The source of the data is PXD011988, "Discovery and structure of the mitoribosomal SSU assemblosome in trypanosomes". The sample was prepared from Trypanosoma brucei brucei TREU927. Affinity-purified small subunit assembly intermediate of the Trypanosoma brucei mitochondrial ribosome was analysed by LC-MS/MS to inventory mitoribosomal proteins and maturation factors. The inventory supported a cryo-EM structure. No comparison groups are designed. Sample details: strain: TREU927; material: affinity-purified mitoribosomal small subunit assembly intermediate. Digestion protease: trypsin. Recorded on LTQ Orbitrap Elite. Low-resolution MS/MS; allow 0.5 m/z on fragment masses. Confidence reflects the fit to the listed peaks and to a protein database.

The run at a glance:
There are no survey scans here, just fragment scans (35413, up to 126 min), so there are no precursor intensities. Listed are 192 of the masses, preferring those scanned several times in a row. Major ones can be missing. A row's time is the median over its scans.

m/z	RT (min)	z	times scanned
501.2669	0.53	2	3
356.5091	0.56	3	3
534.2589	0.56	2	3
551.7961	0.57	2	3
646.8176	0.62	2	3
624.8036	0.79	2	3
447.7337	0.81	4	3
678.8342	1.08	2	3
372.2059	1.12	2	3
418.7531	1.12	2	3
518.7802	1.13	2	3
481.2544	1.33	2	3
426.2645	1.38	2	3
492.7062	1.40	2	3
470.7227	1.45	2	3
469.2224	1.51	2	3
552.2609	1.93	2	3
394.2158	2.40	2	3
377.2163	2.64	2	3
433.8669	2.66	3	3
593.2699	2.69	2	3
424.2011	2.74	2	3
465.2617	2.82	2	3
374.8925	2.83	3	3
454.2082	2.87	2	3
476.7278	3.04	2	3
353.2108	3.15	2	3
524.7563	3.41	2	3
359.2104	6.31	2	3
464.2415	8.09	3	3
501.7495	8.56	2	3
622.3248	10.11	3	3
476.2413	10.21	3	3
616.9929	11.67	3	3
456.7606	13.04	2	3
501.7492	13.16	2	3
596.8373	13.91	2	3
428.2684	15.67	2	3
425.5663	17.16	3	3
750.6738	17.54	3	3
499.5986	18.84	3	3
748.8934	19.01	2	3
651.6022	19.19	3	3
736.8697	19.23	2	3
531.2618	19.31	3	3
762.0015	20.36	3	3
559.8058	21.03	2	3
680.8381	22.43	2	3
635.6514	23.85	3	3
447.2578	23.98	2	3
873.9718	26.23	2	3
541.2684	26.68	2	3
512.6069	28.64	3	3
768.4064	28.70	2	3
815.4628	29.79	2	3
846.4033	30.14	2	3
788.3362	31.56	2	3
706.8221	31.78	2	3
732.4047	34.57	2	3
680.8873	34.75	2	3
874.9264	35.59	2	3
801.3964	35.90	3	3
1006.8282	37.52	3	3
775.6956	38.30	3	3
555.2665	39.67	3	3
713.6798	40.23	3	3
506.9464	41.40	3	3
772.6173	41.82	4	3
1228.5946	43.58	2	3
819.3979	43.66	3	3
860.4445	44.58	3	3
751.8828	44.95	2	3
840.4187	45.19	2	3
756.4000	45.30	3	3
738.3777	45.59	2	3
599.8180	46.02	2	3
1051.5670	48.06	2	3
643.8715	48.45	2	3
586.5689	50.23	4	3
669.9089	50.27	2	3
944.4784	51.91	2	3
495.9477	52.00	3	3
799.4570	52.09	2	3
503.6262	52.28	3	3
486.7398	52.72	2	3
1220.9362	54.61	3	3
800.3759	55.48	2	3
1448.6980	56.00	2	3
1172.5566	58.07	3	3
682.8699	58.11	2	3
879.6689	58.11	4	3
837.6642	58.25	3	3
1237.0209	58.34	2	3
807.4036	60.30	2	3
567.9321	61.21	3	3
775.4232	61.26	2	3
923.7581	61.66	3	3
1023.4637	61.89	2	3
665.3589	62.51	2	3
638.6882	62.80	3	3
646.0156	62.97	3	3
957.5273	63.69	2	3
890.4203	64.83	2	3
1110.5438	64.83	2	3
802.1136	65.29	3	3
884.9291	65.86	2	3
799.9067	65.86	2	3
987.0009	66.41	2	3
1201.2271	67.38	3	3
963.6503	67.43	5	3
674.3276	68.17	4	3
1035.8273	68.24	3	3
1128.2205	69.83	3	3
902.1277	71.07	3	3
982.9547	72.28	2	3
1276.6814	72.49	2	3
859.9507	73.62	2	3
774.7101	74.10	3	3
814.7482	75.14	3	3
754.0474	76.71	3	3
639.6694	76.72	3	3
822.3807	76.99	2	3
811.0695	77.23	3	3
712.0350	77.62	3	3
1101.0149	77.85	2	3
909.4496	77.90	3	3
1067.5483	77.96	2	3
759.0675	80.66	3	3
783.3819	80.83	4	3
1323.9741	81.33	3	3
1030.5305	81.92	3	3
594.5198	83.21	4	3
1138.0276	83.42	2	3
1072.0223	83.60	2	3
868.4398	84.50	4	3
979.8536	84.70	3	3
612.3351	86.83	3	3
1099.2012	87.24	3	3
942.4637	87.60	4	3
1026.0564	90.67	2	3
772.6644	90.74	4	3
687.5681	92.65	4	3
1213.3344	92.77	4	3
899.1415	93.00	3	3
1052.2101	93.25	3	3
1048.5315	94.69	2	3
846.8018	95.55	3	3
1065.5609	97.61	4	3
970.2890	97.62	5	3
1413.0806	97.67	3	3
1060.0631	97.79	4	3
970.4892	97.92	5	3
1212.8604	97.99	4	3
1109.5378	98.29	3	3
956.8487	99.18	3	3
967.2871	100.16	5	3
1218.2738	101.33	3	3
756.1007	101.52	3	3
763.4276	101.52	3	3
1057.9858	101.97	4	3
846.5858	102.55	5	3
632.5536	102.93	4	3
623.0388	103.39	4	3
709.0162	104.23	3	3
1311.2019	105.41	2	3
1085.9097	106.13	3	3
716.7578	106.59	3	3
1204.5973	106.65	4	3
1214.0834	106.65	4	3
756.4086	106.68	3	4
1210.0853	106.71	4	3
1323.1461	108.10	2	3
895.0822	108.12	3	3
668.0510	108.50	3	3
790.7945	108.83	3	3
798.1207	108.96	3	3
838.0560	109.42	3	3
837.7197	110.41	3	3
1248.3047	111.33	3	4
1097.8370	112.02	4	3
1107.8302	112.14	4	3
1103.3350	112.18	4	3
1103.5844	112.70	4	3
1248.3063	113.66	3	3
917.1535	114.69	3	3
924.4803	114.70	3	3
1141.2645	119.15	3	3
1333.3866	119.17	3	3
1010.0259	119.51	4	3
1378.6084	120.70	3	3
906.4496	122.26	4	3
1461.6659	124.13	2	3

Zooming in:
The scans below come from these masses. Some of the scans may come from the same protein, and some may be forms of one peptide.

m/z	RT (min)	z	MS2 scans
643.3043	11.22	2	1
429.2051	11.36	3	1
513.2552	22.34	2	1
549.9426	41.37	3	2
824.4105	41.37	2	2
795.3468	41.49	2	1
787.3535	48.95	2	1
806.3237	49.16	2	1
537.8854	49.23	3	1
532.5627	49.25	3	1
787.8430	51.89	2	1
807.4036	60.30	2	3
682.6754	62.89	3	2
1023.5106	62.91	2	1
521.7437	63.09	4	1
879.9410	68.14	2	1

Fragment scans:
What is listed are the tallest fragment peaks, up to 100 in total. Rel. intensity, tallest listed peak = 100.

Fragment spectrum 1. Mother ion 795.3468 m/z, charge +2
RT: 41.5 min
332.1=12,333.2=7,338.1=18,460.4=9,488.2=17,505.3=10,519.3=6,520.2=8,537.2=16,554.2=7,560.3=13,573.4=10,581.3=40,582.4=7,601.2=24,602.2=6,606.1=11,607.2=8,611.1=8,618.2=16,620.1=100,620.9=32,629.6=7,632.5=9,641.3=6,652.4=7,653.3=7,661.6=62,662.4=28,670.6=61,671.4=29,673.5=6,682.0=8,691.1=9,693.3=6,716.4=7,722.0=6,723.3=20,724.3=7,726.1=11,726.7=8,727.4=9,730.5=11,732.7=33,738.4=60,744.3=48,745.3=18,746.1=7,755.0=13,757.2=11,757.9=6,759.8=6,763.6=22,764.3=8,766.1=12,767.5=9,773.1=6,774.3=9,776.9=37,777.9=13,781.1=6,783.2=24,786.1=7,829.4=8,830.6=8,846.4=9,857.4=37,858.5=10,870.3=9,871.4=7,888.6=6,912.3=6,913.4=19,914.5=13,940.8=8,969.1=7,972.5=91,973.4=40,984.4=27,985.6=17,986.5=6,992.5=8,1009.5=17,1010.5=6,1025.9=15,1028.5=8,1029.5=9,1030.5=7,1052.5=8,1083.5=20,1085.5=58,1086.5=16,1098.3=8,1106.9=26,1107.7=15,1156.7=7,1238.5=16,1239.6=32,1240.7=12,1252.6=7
Sequence: GM[Oxidation]DNAIDLYNEYR (confidence 99%)
From: Small ribosomal subunit protein uS5 C-terminal domain-containing protein (Tb10.70.0530, Q38AX6)
Fragment ions:
338.1 y2
581.3 y4
744.3 y5
857.4 y6
972.5 y7
1085.5 y8
693.3 y11++
505.3 b5
618.2 b6
846.4 b8
1009.5 b9
488.2 b5-NH3
601.2 b6-NH3
716.4 b7-NH3
829.4 b8-NH3
582.4 y4 13C
602.2 b6-NH3 13C
745.3 y5 13C
858.5 y6 13C
973.4 y7 13C
1010.5 b9 13C
1086.5 y8 13C

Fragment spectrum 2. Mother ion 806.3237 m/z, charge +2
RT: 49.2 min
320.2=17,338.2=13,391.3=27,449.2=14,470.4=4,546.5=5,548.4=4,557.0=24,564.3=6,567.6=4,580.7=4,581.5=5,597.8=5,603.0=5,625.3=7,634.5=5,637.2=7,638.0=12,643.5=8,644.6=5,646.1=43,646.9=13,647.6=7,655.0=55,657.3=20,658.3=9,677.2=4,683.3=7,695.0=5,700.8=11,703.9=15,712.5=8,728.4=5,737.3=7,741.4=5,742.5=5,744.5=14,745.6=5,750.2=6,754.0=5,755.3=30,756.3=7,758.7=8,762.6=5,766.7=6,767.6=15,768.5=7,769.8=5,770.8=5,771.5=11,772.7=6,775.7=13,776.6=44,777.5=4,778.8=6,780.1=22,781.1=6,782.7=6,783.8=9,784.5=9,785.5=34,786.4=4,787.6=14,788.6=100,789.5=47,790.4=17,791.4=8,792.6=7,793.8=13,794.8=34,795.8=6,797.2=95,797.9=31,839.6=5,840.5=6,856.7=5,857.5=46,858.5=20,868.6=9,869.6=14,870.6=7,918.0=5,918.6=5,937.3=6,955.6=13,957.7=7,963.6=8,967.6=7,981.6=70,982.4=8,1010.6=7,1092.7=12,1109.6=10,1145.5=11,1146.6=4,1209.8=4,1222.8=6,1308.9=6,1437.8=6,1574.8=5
Against scan 1, this peptide measures about 21.95 Da heavier. The peaks in common include scan 1's y2, y4, y5 and y6. Moved by the same mass: scan 1's b8 to 868.6.
Sequence: GMDNAIDLYNEYR plus a calcium ion in place of two protons (+37.947 Da), site not determined (confidence 90%)
From: Small ribosomal subunit protein uS5 C-terminal domain-containing protein (Tb10.70.0530, Q38AX6)
Fragment ions:
338.2 y2
581.5 y4
744.5 y5
857.5 y6
1010.6 y7
655.0 y10++
712.5 y11++
755.3 b7
868.6 b8
1145.5 b10
1437.8 b12
320.2 y2-H2O
449.2 y3-H2O
564.3 y4-NH3
839.6 y6-H2O
646.1 y10-H2O++
737.3 b7-H2O
797.2 p-H2O++
745.6 y5 13C
756.3 b7 13C
858.5 y6 13C
1146.6 b10 13C

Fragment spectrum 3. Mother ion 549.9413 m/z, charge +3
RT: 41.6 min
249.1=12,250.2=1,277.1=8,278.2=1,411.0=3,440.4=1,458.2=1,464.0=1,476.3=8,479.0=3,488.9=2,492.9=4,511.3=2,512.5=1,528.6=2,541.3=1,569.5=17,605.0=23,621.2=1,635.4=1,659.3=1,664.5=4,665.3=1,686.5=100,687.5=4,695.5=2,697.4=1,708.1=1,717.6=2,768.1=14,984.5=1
Sequence: IYYAWMRPGSFTR (confidence 99%)
From: Small ribosomal subunit protein uS5 C-terminal domain-containing protein (Tb10.70.0530, Q38AX6)
Fragment ions:
664.5 y6
411.0 y7++
476.3 y8++
569.5 y9++
605.0 y10++
686.5 y11++
768.1 y12++
277.1 b2
440.4 b3
511.3 b4
697.4 b5
984.5 b7
492.9 b7++
249.1 a2
665.3 y6 13C

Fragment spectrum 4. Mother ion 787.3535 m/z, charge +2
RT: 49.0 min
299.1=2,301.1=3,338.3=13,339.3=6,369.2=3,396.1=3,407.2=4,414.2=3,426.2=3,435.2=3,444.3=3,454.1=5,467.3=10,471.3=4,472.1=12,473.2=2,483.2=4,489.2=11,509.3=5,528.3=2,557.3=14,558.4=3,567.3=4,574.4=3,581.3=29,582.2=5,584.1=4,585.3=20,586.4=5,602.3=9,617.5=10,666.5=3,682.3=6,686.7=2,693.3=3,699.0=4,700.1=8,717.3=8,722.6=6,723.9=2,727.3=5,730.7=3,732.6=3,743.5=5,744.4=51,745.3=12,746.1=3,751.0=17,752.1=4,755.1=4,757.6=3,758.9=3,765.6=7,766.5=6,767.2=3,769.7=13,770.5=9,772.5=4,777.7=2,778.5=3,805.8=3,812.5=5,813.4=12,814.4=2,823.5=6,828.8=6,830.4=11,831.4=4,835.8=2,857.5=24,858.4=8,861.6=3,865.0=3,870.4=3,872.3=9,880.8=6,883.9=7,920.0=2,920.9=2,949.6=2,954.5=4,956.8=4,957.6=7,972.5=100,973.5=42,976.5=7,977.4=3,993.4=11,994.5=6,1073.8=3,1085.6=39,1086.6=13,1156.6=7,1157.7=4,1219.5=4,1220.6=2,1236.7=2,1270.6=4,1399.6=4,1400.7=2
Against scan 1, this peptide measures about 15.99 Da lighter. Recurring here: that scan's y2, y4, y5, y6, y7 and y8. Moved by the same mass: that scan's b5 to 489.2, b6 to 602.3, b8 to 830.4, b9 to 993.4.
Sequence: GMDNAIDLYNEYR (confidence 99%)
From: Small ribosomal subunit protein uS5 C-terminal domain-containing protein (Tb10.70.0530, Q38AX6)
Fragment ions:
338.3 y2
467.3 y3
581.3 y4
744.4 y5
857.5 y6
972.5 y7
1085.6 y8
1156.6 y9
1270.6 y10
489.2 b5
602.3 b6
717.3 b7
830.4 b8
993.4 b9
1236.7 b11
1399.6 b12
727.3 y5-NH3
954.5 y7-H2O
472.1 b5-NH3
585.3 b6-NH3
812.5 b8-H2O
813.4 b8-NH3
976.5 b9-NH3
1219.5 b11-NH3
473.2 b5-NH3 13C
582.2 y4 13C
586.4 b6-NH3 13C
745.3 y5 13C
814.4 b8-NH3 13C
831.4 b8 13C
858.4 y6 13C
973.5 y7 13C
977.4 b9-NH3 13C
994.5 b9 13C
1086.6 y8 13C
1157.7 y9 13C
1220.6 b11-NH3 13C
1400.7 b12 13C

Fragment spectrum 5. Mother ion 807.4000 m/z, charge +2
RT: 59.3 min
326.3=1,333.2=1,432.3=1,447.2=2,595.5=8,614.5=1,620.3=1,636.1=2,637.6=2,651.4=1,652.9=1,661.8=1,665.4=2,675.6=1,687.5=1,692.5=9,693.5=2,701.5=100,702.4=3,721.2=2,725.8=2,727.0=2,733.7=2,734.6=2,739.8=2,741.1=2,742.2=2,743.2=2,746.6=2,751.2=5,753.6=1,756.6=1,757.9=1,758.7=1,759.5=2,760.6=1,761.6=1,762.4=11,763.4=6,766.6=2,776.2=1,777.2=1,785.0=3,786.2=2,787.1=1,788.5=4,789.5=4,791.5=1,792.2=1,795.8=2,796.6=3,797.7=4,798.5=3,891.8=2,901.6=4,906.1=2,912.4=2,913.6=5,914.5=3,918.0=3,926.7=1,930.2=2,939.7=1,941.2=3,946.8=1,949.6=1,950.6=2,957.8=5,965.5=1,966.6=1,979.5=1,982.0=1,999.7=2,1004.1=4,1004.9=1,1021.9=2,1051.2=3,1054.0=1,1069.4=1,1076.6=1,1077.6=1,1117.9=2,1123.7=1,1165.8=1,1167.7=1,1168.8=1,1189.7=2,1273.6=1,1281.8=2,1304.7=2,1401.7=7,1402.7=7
Sequence: IVPDLYPEGFQWK plus a sodium ion in place of a proton (+21.982 Da), site not determined (confidence 90%)
From: Small ribosomal subunit protein uS5 C-terminal domain-containing protein (Tb10.70.0530, Q38AX6)
Fragment ions:
913.6 y7
595.5 y9++
1401.7 y11
751.2 y12++
692.5 y11-H2O++
701.5 b6 or y11++
914.5 y7 13C
1402.7 y11 13C

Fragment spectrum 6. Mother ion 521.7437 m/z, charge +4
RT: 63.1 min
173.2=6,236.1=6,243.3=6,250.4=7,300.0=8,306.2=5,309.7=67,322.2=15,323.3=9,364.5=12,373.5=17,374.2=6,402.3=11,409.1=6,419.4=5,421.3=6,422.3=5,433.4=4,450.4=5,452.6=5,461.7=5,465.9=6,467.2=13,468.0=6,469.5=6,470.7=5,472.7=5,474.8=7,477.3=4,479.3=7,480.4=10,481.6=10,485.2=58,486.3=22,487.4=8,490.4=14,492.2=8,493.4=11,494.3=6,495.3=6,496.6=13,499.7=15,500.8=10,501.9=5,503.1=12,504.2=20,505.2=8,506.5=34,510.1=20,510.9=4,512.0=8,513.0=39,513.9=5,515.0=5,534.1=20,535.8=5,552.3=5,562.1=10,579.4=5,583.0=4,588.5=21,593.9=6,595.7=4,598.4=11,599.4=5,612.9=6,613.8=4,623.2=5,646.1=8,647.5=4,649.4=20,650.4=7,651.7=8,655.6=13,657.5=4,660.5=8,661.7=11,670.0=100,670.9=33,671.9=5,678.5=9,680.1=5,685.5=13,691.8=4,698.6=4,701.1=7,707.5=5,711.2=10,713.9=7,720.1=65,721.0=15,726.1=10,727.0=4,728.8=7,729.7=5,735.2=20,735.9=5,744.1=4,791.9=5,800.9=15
Sequence: MRNPFVDLETGTSLYFR + a calcium ion in place of two protons (+37.947 Da) (site open) (confidence 90%)
From: Small ribosomal subunit protein uS5 C-terminal domain-containing protein (Tb10.70.0530, Q38AX6)
Fragment ions:
322.2 y2
485.2 y3
598.4 y4
685.5 y5
670.0 y11++
720.1 y12++
402.3 b3
373.5 b6++
506.5 b8++
486.3 y3 13C
599.4 y4 13C

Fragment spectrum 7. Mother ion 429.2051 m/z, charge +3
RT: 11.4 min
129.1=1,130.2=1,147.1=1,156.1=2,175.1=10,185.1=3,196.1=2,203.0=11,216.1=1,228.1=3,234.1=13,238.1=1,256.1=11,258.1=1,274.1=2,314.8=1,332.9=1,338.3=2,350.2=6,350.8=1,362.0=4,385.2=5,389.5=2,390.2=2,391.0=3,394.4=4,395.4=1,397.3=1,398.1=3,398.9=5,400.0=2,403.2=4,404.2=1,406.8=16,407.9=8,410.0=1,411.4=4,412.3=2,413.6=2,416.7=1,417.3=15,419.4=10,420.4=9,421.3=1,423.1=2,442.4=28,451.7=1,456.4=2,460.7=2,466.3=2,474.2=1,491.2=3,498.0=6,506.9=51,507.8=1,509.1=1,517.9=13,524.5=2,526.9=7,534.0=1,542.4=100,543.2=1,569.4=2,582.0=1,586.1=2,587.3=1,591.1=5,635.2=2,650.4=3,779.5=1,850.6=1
Sequence: DSAEAIAHAADSK (confidence 99%)
From: Small ribosomal subunit protein uS5 C-terminal domain-containing protein (Tb10.70.0530, Q38AX6)
Fragment ions:
234.1 y2
491.2 y5
350.2 y7++
406.8 y8++
442.4 y9++
506.9 y10++
542.4 y11++
362.0 y11+++
586.1 y12++
391.0 y12+++
203.0 b2
526.9 b11++
185.1 b2-H2O
256.1 b3-H2O
517.9 b11-H2O++
175.1 a2 or y3++

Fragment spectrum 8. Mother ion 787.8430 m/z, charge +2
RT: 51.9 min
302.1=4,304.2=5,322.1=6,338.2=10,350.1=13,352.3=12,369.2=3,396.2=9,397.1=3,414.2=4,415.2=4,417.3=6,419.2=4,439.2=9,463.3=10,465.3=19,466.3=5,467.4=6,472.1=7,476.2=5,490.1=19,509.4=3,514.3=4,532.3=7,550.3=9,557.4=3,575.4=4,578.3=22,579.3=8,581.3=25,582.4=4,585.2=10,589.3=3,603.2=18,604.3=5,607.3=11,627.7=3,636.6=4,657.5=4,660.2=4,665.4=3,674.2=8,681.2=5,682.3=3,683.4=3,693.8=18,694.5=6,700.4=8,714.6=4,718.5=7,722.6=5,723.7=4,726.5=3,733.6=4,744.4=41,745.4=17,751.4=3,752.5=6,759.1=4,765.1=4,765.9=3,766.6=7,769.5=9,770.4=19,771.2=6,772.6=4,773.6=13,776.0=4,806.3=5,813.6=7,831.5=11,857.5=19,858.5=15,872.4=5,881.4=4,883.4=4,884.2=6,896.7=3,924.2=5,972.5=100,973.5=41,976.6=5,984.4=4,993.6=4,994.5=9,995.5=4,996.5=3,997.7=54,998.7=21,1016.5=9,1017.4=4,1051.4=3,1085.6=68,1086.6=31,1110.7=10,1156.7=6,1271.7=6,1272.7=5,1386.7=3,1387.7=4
Against scan 4, the neutral mass is about 0.98 Da heavier. The peaks in common include scan 4's y2, y3, y4, y5, y6, y7 and y8.
Sequence: GMDN[Deamidated]AIDLYNEYR (confidence 99%)
From: Small ribosomal subunit protein uS5 C-terminal domain-containing protein (Tb10.70.0530, Q38AX6)
Fragment ions:
338.2 y2
467.4 y3
581.3 y4
744.4 y5
857.5 y6
972.5 y7
1085.6 y8
1271.7 y10
1386.7 y11
693.8 y11++
304.2 b3
419.2 b4
490.1 b5
603.2 b6
831.5 b8
994.5 b9
726.5 y5-H2O
472.1 b5-H2O
585.2 b6-H2O
700.4 b7-H2O
582.4 y4 13C
604.3 b6 13C
745.4 y5 13C
973.5 y7 13C
995.5 b9 13C
1086.6 y8 13C
1272.7 y10 13C

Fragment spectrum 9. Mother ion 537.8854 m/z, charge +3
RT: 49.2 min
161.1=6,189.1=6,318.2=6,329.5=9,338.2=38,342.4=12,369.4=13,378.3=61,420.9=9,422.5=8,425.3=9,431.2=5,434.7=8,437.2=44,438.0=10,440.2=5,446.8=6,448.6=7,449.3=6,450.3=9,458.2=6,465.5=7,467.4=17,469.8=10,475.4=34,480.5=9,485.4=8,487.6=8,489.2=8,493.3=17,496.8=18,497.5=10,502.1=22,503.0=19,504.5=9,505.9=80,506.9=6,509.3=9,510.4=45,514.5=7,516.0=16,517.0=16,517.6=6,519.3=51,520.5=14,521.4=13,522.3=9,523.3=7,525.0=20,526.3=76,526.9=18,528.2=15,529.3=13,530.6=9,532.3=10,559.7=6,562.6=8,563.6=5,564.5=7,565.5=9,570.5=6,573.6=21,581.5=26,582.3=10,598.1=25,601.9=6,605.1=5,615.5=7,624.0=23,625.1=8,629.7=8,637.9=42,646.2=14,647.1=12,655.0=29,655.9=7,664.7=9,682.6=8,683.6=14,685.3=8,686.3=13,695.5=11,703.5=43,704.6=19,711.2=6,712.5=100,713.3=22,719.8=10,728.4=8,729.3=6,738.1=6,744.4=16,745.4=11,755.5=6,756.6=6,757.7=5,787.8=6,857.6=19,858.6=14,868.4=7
The same neutral mass as scan 2, in a different charge state and at about the same time. Shared peaks include scan 2's b7, b8, y2, y4, y5, y6, y10++ and y11++.
Sequence: GMDNAIDLYNEYR with a calcium ion in place of two protons (+37.947 Da); the site is not settled (confidence 90%)
From: Small ribosomal subunit protein uS5 C-terminal domain-containing protein (Tb10.70.0530, Q38AX6)
Fragment ions:
338.2 y2
467.4 y3
581.5 y4
744.4 y5
857.6 y6
505.9 y7++
562.6 y8++
598.1 y9++
655.0 y10++
712.5 y11++
189.1 b2
489.2 b5
755.5 b7
378.3 b7++
868.4 b8
434.7 b8++
573.6 b10++
637.9 b11++
449.3 y3-H2O
450.3 y3-NH3
532.3 p-H2O+++
582.3 y4 13C

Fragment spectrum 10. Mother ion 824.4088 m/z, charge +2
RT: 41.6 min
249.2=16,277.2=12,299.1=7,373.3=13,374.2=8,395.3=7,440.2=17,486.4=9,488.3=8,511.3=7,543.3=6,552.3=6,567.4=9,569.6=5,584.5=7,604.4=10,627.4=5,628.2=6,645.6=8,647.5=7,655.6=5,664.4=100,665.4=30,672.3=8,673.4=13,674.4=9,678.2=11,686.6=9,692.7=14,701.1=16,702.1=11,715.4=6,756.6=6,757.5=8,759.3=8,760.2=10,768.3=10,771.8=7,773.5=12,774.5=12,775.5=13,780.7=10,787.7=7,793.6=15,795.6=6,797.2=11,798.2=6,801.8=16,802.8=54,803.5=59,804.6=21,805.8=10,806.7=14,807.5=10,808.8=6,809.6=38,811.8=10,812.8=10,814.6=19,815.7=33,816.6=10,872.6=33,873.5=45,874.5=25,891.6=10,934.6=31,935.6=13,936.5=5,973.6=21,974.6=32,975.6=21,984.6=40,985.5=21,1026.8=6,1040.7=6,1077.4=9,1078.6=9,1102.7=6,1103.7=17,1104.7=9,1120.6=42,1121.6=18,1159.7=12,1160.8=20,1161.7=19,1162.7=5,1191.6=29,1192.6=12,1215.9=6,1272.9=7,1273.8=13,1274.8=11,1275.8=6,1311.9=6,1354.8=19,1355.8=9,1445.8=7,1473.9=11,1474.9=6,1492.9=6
Same neutral mass as scan 3, at another charge and at about the same time. Recurring here: scan 3's b2, b3, b4, b7, y6, y9++ and y11++.
Sequence: IYYAWMRPGSFTR (confidence 99%)
From: Small ribosomal subunit protein uS5 C-terminal domain-containing protein (Tb10.70.0530, Q38AX6)
Fragment ions:
567.4 y5
664.4 y6
569.6 y9++
686.6 y11++
277.2 b2
440.2 b3
511.3 b4
984.6 b7
1473.9 b12
1191.6 y10-NH3
249.2 a2
1120.6 b9-H2O or y9-NH3
1354.8 b11-H2O or y11-NH3
815.7 p-H2O++
665.4 y6 13C
985.5 b7 13C
1192.6 y10-NH3 13C
1474.9 b12 13C

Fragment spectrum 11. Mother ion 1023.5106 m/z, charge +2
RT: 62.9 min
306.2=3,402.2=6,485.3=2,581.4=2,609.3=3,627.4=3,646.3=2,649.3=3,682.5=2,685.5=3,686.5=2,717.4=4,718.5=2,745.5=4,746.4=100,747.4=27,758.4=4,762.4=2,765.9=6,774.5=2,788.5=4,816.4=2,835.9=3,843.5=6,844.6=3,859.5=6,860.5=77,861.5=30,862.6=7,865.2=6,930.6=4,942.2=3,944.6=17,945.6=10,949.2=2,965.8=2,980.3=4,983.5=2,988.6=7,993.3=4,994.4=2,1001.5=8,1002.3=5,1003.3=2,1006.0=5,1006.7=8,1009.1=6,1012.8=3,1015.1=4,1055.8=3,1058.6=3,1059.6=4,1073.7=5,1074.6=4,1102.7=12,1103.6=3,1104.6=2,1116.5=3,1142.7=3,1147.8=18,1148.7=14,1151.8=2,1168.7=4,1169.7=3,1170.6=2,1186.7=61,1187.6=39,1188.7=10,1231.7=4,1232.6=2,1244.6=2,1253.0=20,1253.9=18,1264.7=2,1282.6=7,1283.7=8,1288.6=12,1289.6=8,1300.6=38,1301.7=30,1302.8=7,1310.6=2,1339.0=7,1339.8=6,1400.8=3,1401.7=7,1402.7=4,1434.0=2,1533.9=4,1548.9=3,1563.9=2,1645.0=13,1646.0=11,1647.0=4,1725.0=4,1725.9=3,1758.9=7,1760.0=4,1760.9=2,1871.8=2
Against scan 6, the neutral mass is about 37.94 Da lighter. Shared peaks include that scan's b3, y3 and y5.
Sequence: MRNPFVDLETGTSLYFR (confidence 99%)
From: Small ribosomal subunit protein uS5 C-terminal domain-containing protein (Tb10.70.0530, Q38AX6)
Fragment ions:
485.3 y3
685.5 y5
944.6 y8
1073.7 y9
1186.7 y10
1301.7 y11
1400.8 y12
774.5 y13++
1645.0 y14
1758.9 y15
402.2 b3
646.3 b5
745.5 b6
860.5 b7
1102.7 b9
1725.0 b15
581.4 y4-NH3
1168.7 y10-H2O
1283.7 y11-H2O
717.4 a6
861.5 b7 13C
945.6 y8 13C
1103.6 b9 13C
1187.6 y10 13C
1302.8 y11 13C
1646.0 y14 13C
1725.9 b15 13C
1760.0 y15 13C

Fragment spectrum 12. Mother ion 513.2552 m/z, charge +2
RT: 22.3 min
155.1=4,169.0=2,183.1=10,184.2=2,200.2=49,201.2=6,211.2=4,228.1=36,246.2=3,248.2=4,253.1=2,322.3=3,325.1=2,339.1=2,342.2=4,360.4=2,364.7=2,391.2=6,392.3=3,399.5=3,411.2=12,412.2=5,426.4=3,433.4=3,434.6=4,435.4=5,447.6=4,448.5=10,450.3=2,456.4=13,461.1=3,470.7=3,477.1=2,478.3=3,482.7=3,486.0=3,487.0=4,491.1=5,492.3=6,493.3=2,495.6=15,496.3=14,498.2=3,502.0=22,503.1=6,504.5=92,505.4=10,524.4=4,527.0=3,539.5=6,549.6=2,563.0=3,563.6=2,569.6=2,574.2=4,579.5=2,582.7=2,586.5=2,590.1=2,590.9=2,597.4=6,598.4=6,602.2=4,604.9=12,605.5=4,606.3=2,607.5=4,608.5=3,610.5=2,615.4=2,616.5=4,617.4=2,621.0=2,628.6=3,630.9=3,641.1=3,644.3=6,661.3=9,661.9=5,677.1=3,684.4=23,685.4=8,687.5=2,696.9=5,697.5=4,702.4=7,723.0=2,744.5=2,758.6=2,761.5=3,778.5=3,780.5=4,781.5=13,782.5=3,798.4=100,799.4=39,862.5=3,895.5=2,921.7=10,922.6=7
Sequence: NLNSWYTK (confidence 99%)
From: Small ribosomal subunit protein uS5 C-terminal domain-containing protein (Tb10.70.0530, Q38AX6)
Fragment ions:
248.2 y2
411.2 y3
684.4 y5
798.4 y6
456.4 y7++
228.1 b2
342.2 b3
778.5 b6
780.5 y6-H2O
211.2 b2-NH3
325.1 b3-NH3
598.4 b5-NH3
761.5 b6-NH3
862.5 b7-NH3
200.2 a2
504.5 p-H2O++
685.4 y5 13C
799.4 y6 13C

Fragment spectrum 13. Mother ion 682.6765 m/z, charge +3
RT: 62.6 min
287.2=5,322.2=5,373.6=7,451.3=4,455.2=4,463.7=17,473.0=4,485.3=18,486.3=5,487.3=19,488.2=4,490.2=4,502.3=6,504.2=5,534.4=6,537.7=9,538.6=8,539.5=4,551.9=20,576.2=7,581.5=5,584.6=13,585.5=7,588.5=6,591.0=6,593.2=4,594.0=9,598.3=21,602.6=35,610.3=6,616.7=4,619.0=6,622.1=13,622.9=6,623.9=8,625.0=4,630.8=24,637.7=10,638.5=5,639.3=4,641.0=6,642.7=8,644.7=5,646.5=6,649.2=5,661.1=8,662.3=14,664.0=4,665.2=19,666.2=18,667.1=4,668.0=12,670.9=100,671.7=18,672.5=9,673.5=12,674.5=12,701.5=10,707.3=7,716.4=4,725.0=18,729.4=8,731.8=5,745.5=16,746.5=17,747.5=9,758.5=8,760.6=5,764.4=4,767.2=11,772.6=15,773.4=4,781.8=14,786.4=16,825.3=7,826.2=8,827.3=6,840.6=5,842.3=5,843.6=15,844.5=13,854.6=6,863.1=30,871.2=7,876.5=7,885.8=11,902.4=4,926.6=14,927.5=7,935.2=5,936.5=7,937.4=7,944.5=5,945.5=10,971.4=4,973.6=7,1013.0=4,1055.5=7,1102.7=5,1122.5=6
The same neutral mass as scan 11, at another charge and at about the same time. Recurring here: scan 11's b6, y3 and y8.
Sequence: MRNPFVDLETGTSLYFR (confidence 99%)
From: Small ribosomal subunit protein uS5 C-terminal domain-containing protein (Tb10.70.0530, Q38AX6)
Fragment ions:
322.2 y2
485.3 y3
598.3 y4
786.4 y6
843.6 y7
944.5 y8
537.7 y9++
594.0 y10++
745.5 b6
973.6 b8
487.3 b8++
551.9 b9++
602.6 b10++
630.8 b11++
725.0 b13++
863.1 b15++
936.5 b16++
463.7 y8-H2O++
622.1 b11-H2O++
772.6 b14-H2O++
486.3 y3 13C

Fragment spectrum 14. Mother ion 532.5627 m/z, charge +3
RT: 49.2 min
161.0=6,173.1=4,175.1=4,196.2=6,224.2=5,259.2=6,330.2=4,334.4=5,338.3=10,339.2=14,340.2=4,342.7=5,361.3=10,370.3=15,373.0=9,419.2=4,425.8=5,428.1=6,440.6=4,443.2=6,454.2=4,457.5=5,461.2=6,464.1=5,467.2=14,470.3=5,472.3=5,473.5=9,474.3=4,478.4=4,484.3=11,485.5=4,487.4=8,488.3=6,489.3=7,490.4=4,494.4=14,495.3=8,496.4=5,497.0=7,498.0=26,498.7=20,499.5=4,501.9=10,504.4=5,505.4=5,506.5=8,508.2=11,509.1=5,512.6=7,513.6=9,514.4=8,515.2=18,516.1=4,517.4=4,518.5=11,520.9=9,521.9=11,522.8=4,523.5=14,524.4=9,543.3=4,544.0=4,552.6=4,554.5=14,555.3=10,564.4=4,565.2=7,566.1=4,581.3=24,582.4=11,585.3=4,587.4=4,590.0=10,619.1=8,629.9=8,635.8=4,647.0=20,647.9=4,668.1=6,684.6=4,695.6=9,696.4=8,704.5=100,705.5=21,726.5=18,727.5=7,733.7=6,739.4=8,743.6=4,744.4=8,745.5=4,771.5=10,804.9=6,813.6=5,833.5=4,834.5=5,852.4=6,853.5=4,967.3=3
Compared with scan 4, the neutral mass is about 21.97 Da heavier. The peaks in common include that scan's y2, y3, y4 and y5. Shifted by that mass: that scan's b7 to 739.4, b8 to 852.4.
Sequence: GMDNAIDLYNEYR, carrying a sodium ion in place of a proton (+21.982 Da) at an undetermined site (confidence 90%)
From: Small ribosomal subunit protein uS5 C-terminal domain-containing protein (Tb10.70.0530, Q38AX6)
Fragment ions:
175.1 y1
338.3 y2
467.2 y3
581.3 y4
744.4 y5
498.0 y7++
554.5 y8++
590.0 y9++
647.0 y10++
704.5 y11++
739.4 b7
370.3 b7++
852.4 b8
508.2 b9++
361.3 b7-H2O++
582.4 y4 13C
745.5 y5 13C
853.5 b8 13C

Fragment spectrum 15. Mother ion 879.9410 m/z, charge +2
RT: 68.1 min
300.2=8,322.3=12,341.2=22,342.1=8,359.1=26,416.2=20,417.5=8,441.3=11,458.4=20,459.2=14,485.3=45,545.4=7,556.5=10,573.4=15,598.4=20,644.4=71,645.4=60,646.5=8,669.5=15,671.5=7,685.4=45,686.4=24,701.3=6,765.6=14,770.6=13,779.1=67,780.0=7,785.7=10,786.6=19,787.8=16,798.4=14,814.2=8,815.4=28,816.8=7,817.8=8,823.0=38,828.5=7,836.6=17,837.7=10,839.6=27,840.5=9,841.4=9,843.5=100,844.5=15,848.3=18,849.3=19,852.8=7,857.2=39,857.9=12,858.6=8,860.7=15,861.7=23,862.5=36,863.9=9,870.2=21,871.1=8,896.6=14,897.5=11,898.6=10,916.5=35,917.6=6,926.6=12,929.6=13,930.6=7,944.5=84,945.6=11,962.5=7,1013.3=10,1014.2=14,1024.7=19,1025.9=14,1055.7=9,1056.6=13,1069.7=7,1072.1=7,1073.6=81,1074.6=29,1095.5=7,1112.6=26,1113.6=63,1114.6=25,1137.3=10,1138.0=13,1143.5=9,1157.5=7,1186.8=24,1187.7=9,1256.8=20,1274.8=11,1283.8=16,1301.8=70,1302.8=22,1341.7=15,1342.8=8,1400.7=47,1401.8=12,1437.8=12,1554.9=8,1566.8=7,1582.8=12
Compared with scan 11, the neutral mass is about 287.14 Da lighter. The peaks in common include scan 11's y3, y5, y8, y9, y11 and y12. Moved by the same mass: that scan's b5 to 359.1 (b3 here), b6 to 458.4 (b4 here), b7 to 573.4 (b5 here), b9 to 815.4 (b7 here), b15 to 1437.8 (b13 here).
Sequence: NPFVDLETGTSLYFR (confidence 99%)
From: Small ribosomal subunit protein uS5 C-terminal domain-containing protein (Tb10.70.0530, Q38AX6)
Fragment ions:
322.3 y2
485.3 y3
598.4 y4
685.4 y5
786.6 y6
843.5 y7
944.5 y8
1073.6 y9
1301.8 y11
1400.7 y12
823.0 y14++
359.1 b3
458.4 b4
573.4 b5
686.4 b6
815.4 b7
916.5 b8
1274.8 b12
1437.8 b13
341.2 b3-H2O
441.3 b4-NH3
798.4 b7-NH3
1143.5 b11-H2O
1566.8 b14-H2O
545.4 a5
1056.6 b10-H2O or y9-NH3
844.5 y7 13C
917.6 b8 13C
945.6 y8 13C
1302.8 y11 13C
1401.8 y12 13C

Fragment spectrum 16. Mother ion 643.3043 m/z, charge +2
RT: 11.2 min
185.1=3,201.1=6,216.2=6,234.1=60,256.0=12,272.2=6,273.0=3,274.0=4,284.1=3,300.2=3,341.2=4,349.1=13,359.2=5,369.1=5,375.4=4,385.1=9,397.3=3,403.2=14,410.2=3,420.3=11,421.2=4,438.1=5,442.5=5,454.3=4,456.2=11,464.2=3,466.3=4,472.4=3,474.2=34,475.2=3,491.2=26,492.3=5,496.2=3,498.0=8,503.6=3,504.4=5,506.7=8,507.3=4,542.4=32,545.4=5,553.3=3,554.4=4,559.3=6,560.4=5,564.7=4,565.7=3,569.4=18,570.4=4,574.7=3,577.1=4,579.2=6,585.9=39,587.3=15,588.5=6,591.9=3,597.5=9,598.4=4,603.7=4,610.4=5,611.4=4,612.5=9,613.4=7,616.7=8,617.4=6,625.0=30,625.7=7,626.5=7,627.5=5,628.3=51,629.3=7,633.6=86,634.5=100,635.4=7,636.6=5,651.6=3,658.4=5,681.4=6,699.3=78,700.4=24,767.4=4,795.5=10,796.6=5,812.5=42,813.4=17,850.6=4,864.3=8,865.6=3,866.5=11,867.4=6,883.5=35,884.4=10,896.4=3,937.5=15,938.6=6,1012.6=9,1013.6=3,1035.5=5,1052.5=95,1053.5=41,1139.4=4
The same neutral mass as scan 7, in a different charge state and at about the same time. Shared peaks include scan 7's y2, y5, y11++ and y12++.
Sequence: DSAEAIAHAADSK (confidence 99%)
From: Small ribosomal subunit protein uS5 C-terminal domain-containing protein (Tb10.70.0530, Q38AX6)
Fragment ions:
234.1 y2
349.1 y3
420.3 y4
491.2 y5
628.3 y6
699.3 y7
812.5 y8
883.5 y9
1012.6 y10
542.4 y11++
585.9 y12++
274.0 b3
403.2 b4
474.2 b5
587.3 b6
658.4 b7
937.5 b10
1052.5 b11
1139.4 b12
216.2 y2-H2O
610.4 y6-H2O
681.4 y7-H2O
865.6 y9-H2O
498.0 y10-H2O++
185.1 b2-H2O
256.0 b3-H2O
385.1 b4-H2O
456.2 b5-H2O
569.4 b6-H2O
559.3 a6
767.4 a8
795.5 b8 or y8-NH3
866.5 b9 or y9-NH3
634.5 p-H2O++
421.2 y4 13C
475.2 b5 13C
492.3 y5 13C
570.4 b6-H2O 13C
629.3 y6 13C
700.4 y7 13C
813.4 y8 13C
884.4 y9 13C
938.6 b10 13C
1013.6 y10 13C
1053.5 b11 13C

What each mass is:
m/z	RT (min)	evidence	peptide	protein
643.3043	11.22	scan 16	DSAEAIAHAADSK	Small ribosomal subunit protein uS5 C-terminal domain-containing protein (Q38AX6)
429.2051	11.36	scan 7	DSAEAIAHAADSK	Small ribosomal subunit protein uS5 C-terminal domain-containing protein (Q38AX6)
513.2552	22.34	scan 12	NLNSWYTK	Small ribosomal subunit protein uS5 C-terminal domain-containing protein (Q38AX6)
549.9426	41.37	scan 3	IYYAWMRPGSFTR	Small ribosomal subunit protein uS5 C-terminal domain-containing protein (Q38AX6)
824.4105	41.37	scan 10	IYYAWMRPGSFTR	Small ribosomal subunit protein uS5 C-terminal domain-containing protein (Q38AX6)
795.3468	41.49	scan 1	GM[Oxidation]DNAIDLYNEYR	Small ribosomal subunit protein uS5 C-terminal domain-containing protein (Q38AX6)
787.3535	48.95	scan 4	GMDNAIDLYNEYR	Small ribosomal subunit protein uS5 C-terminal domain-containing protein (Q38AX6)
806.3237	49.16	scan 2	GMDNAIDLYNEYR + a calcium ion in place of two protons (+37.947 Da) (site open)	Small ribosomal subunit protein uS5 C-terminal domain-containing protein (Q38AX6)
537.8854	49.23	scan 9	GMDNAIDLYNEYR plus a calcium ion in place of two protons (+37.947 Da), site not determined	Small ribosomal subunit protein uS5 C-terminal domain-containing protein (Q38AX6)
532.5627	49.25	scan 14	GMDNAIDLYNEYR, carrying a sodium ion in place of a proton (+21.982 Da) at an undetermined site	Small ribosomal subunit protein uS5 C-terminal domain-containing protein (Q38AX6)
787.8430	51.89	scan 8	GMDN[Deamidated]AIDLYNEYR	Small ribosomal subunit protein uS5 C-terminal domain-containing protein (Q38AX6)
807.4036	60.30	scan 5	IVPDLYPEGFQWK and a sodium ion in place of a proton (+21.982 Da), position not fixed by the fragments	Small ribosomal subunit protein uS5 C-terminal domain-containing protein (Q38AX6)
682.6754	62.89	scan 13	MRNPFVDLETGTSLYFR	Small ribosomal subunit protein uS5 C-terminal domain-containing protein (Q38AX6)
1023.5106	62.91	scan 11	MRNPFVDLETGTSLYFR	Small ribosomal subunit protein uS5 C-terminal domain-containing protein (Q38AX6)
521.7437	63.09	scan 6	MRNPFVDLETGTSLYFR, carrying a calcium ion in place of two protons (+37.947 Da) at an undetermined site	Small ribosomal subunit protein uS5 C-terminal domain-containing protein (Q38AX6)
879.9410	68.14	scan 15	NPFVDLETGTSLYFR	Small ribosomal subunit protein uS5 C-terminal domain-containing protein (Q38AX6)

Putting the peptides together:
- Scans 1, 2, 3, 4, 5, 6, 7, 8, 9, 10, 11, 12, 13, 14, 15 and 16: 7 peptides of Small ribosomal subunit protein uS5 C-terminal domain-containing protein (Tb10.70.0530, Q38AX6). These scans cover residues 11-18, 28-40, 46-62, 66-78 and 82-107 of its 435 residues.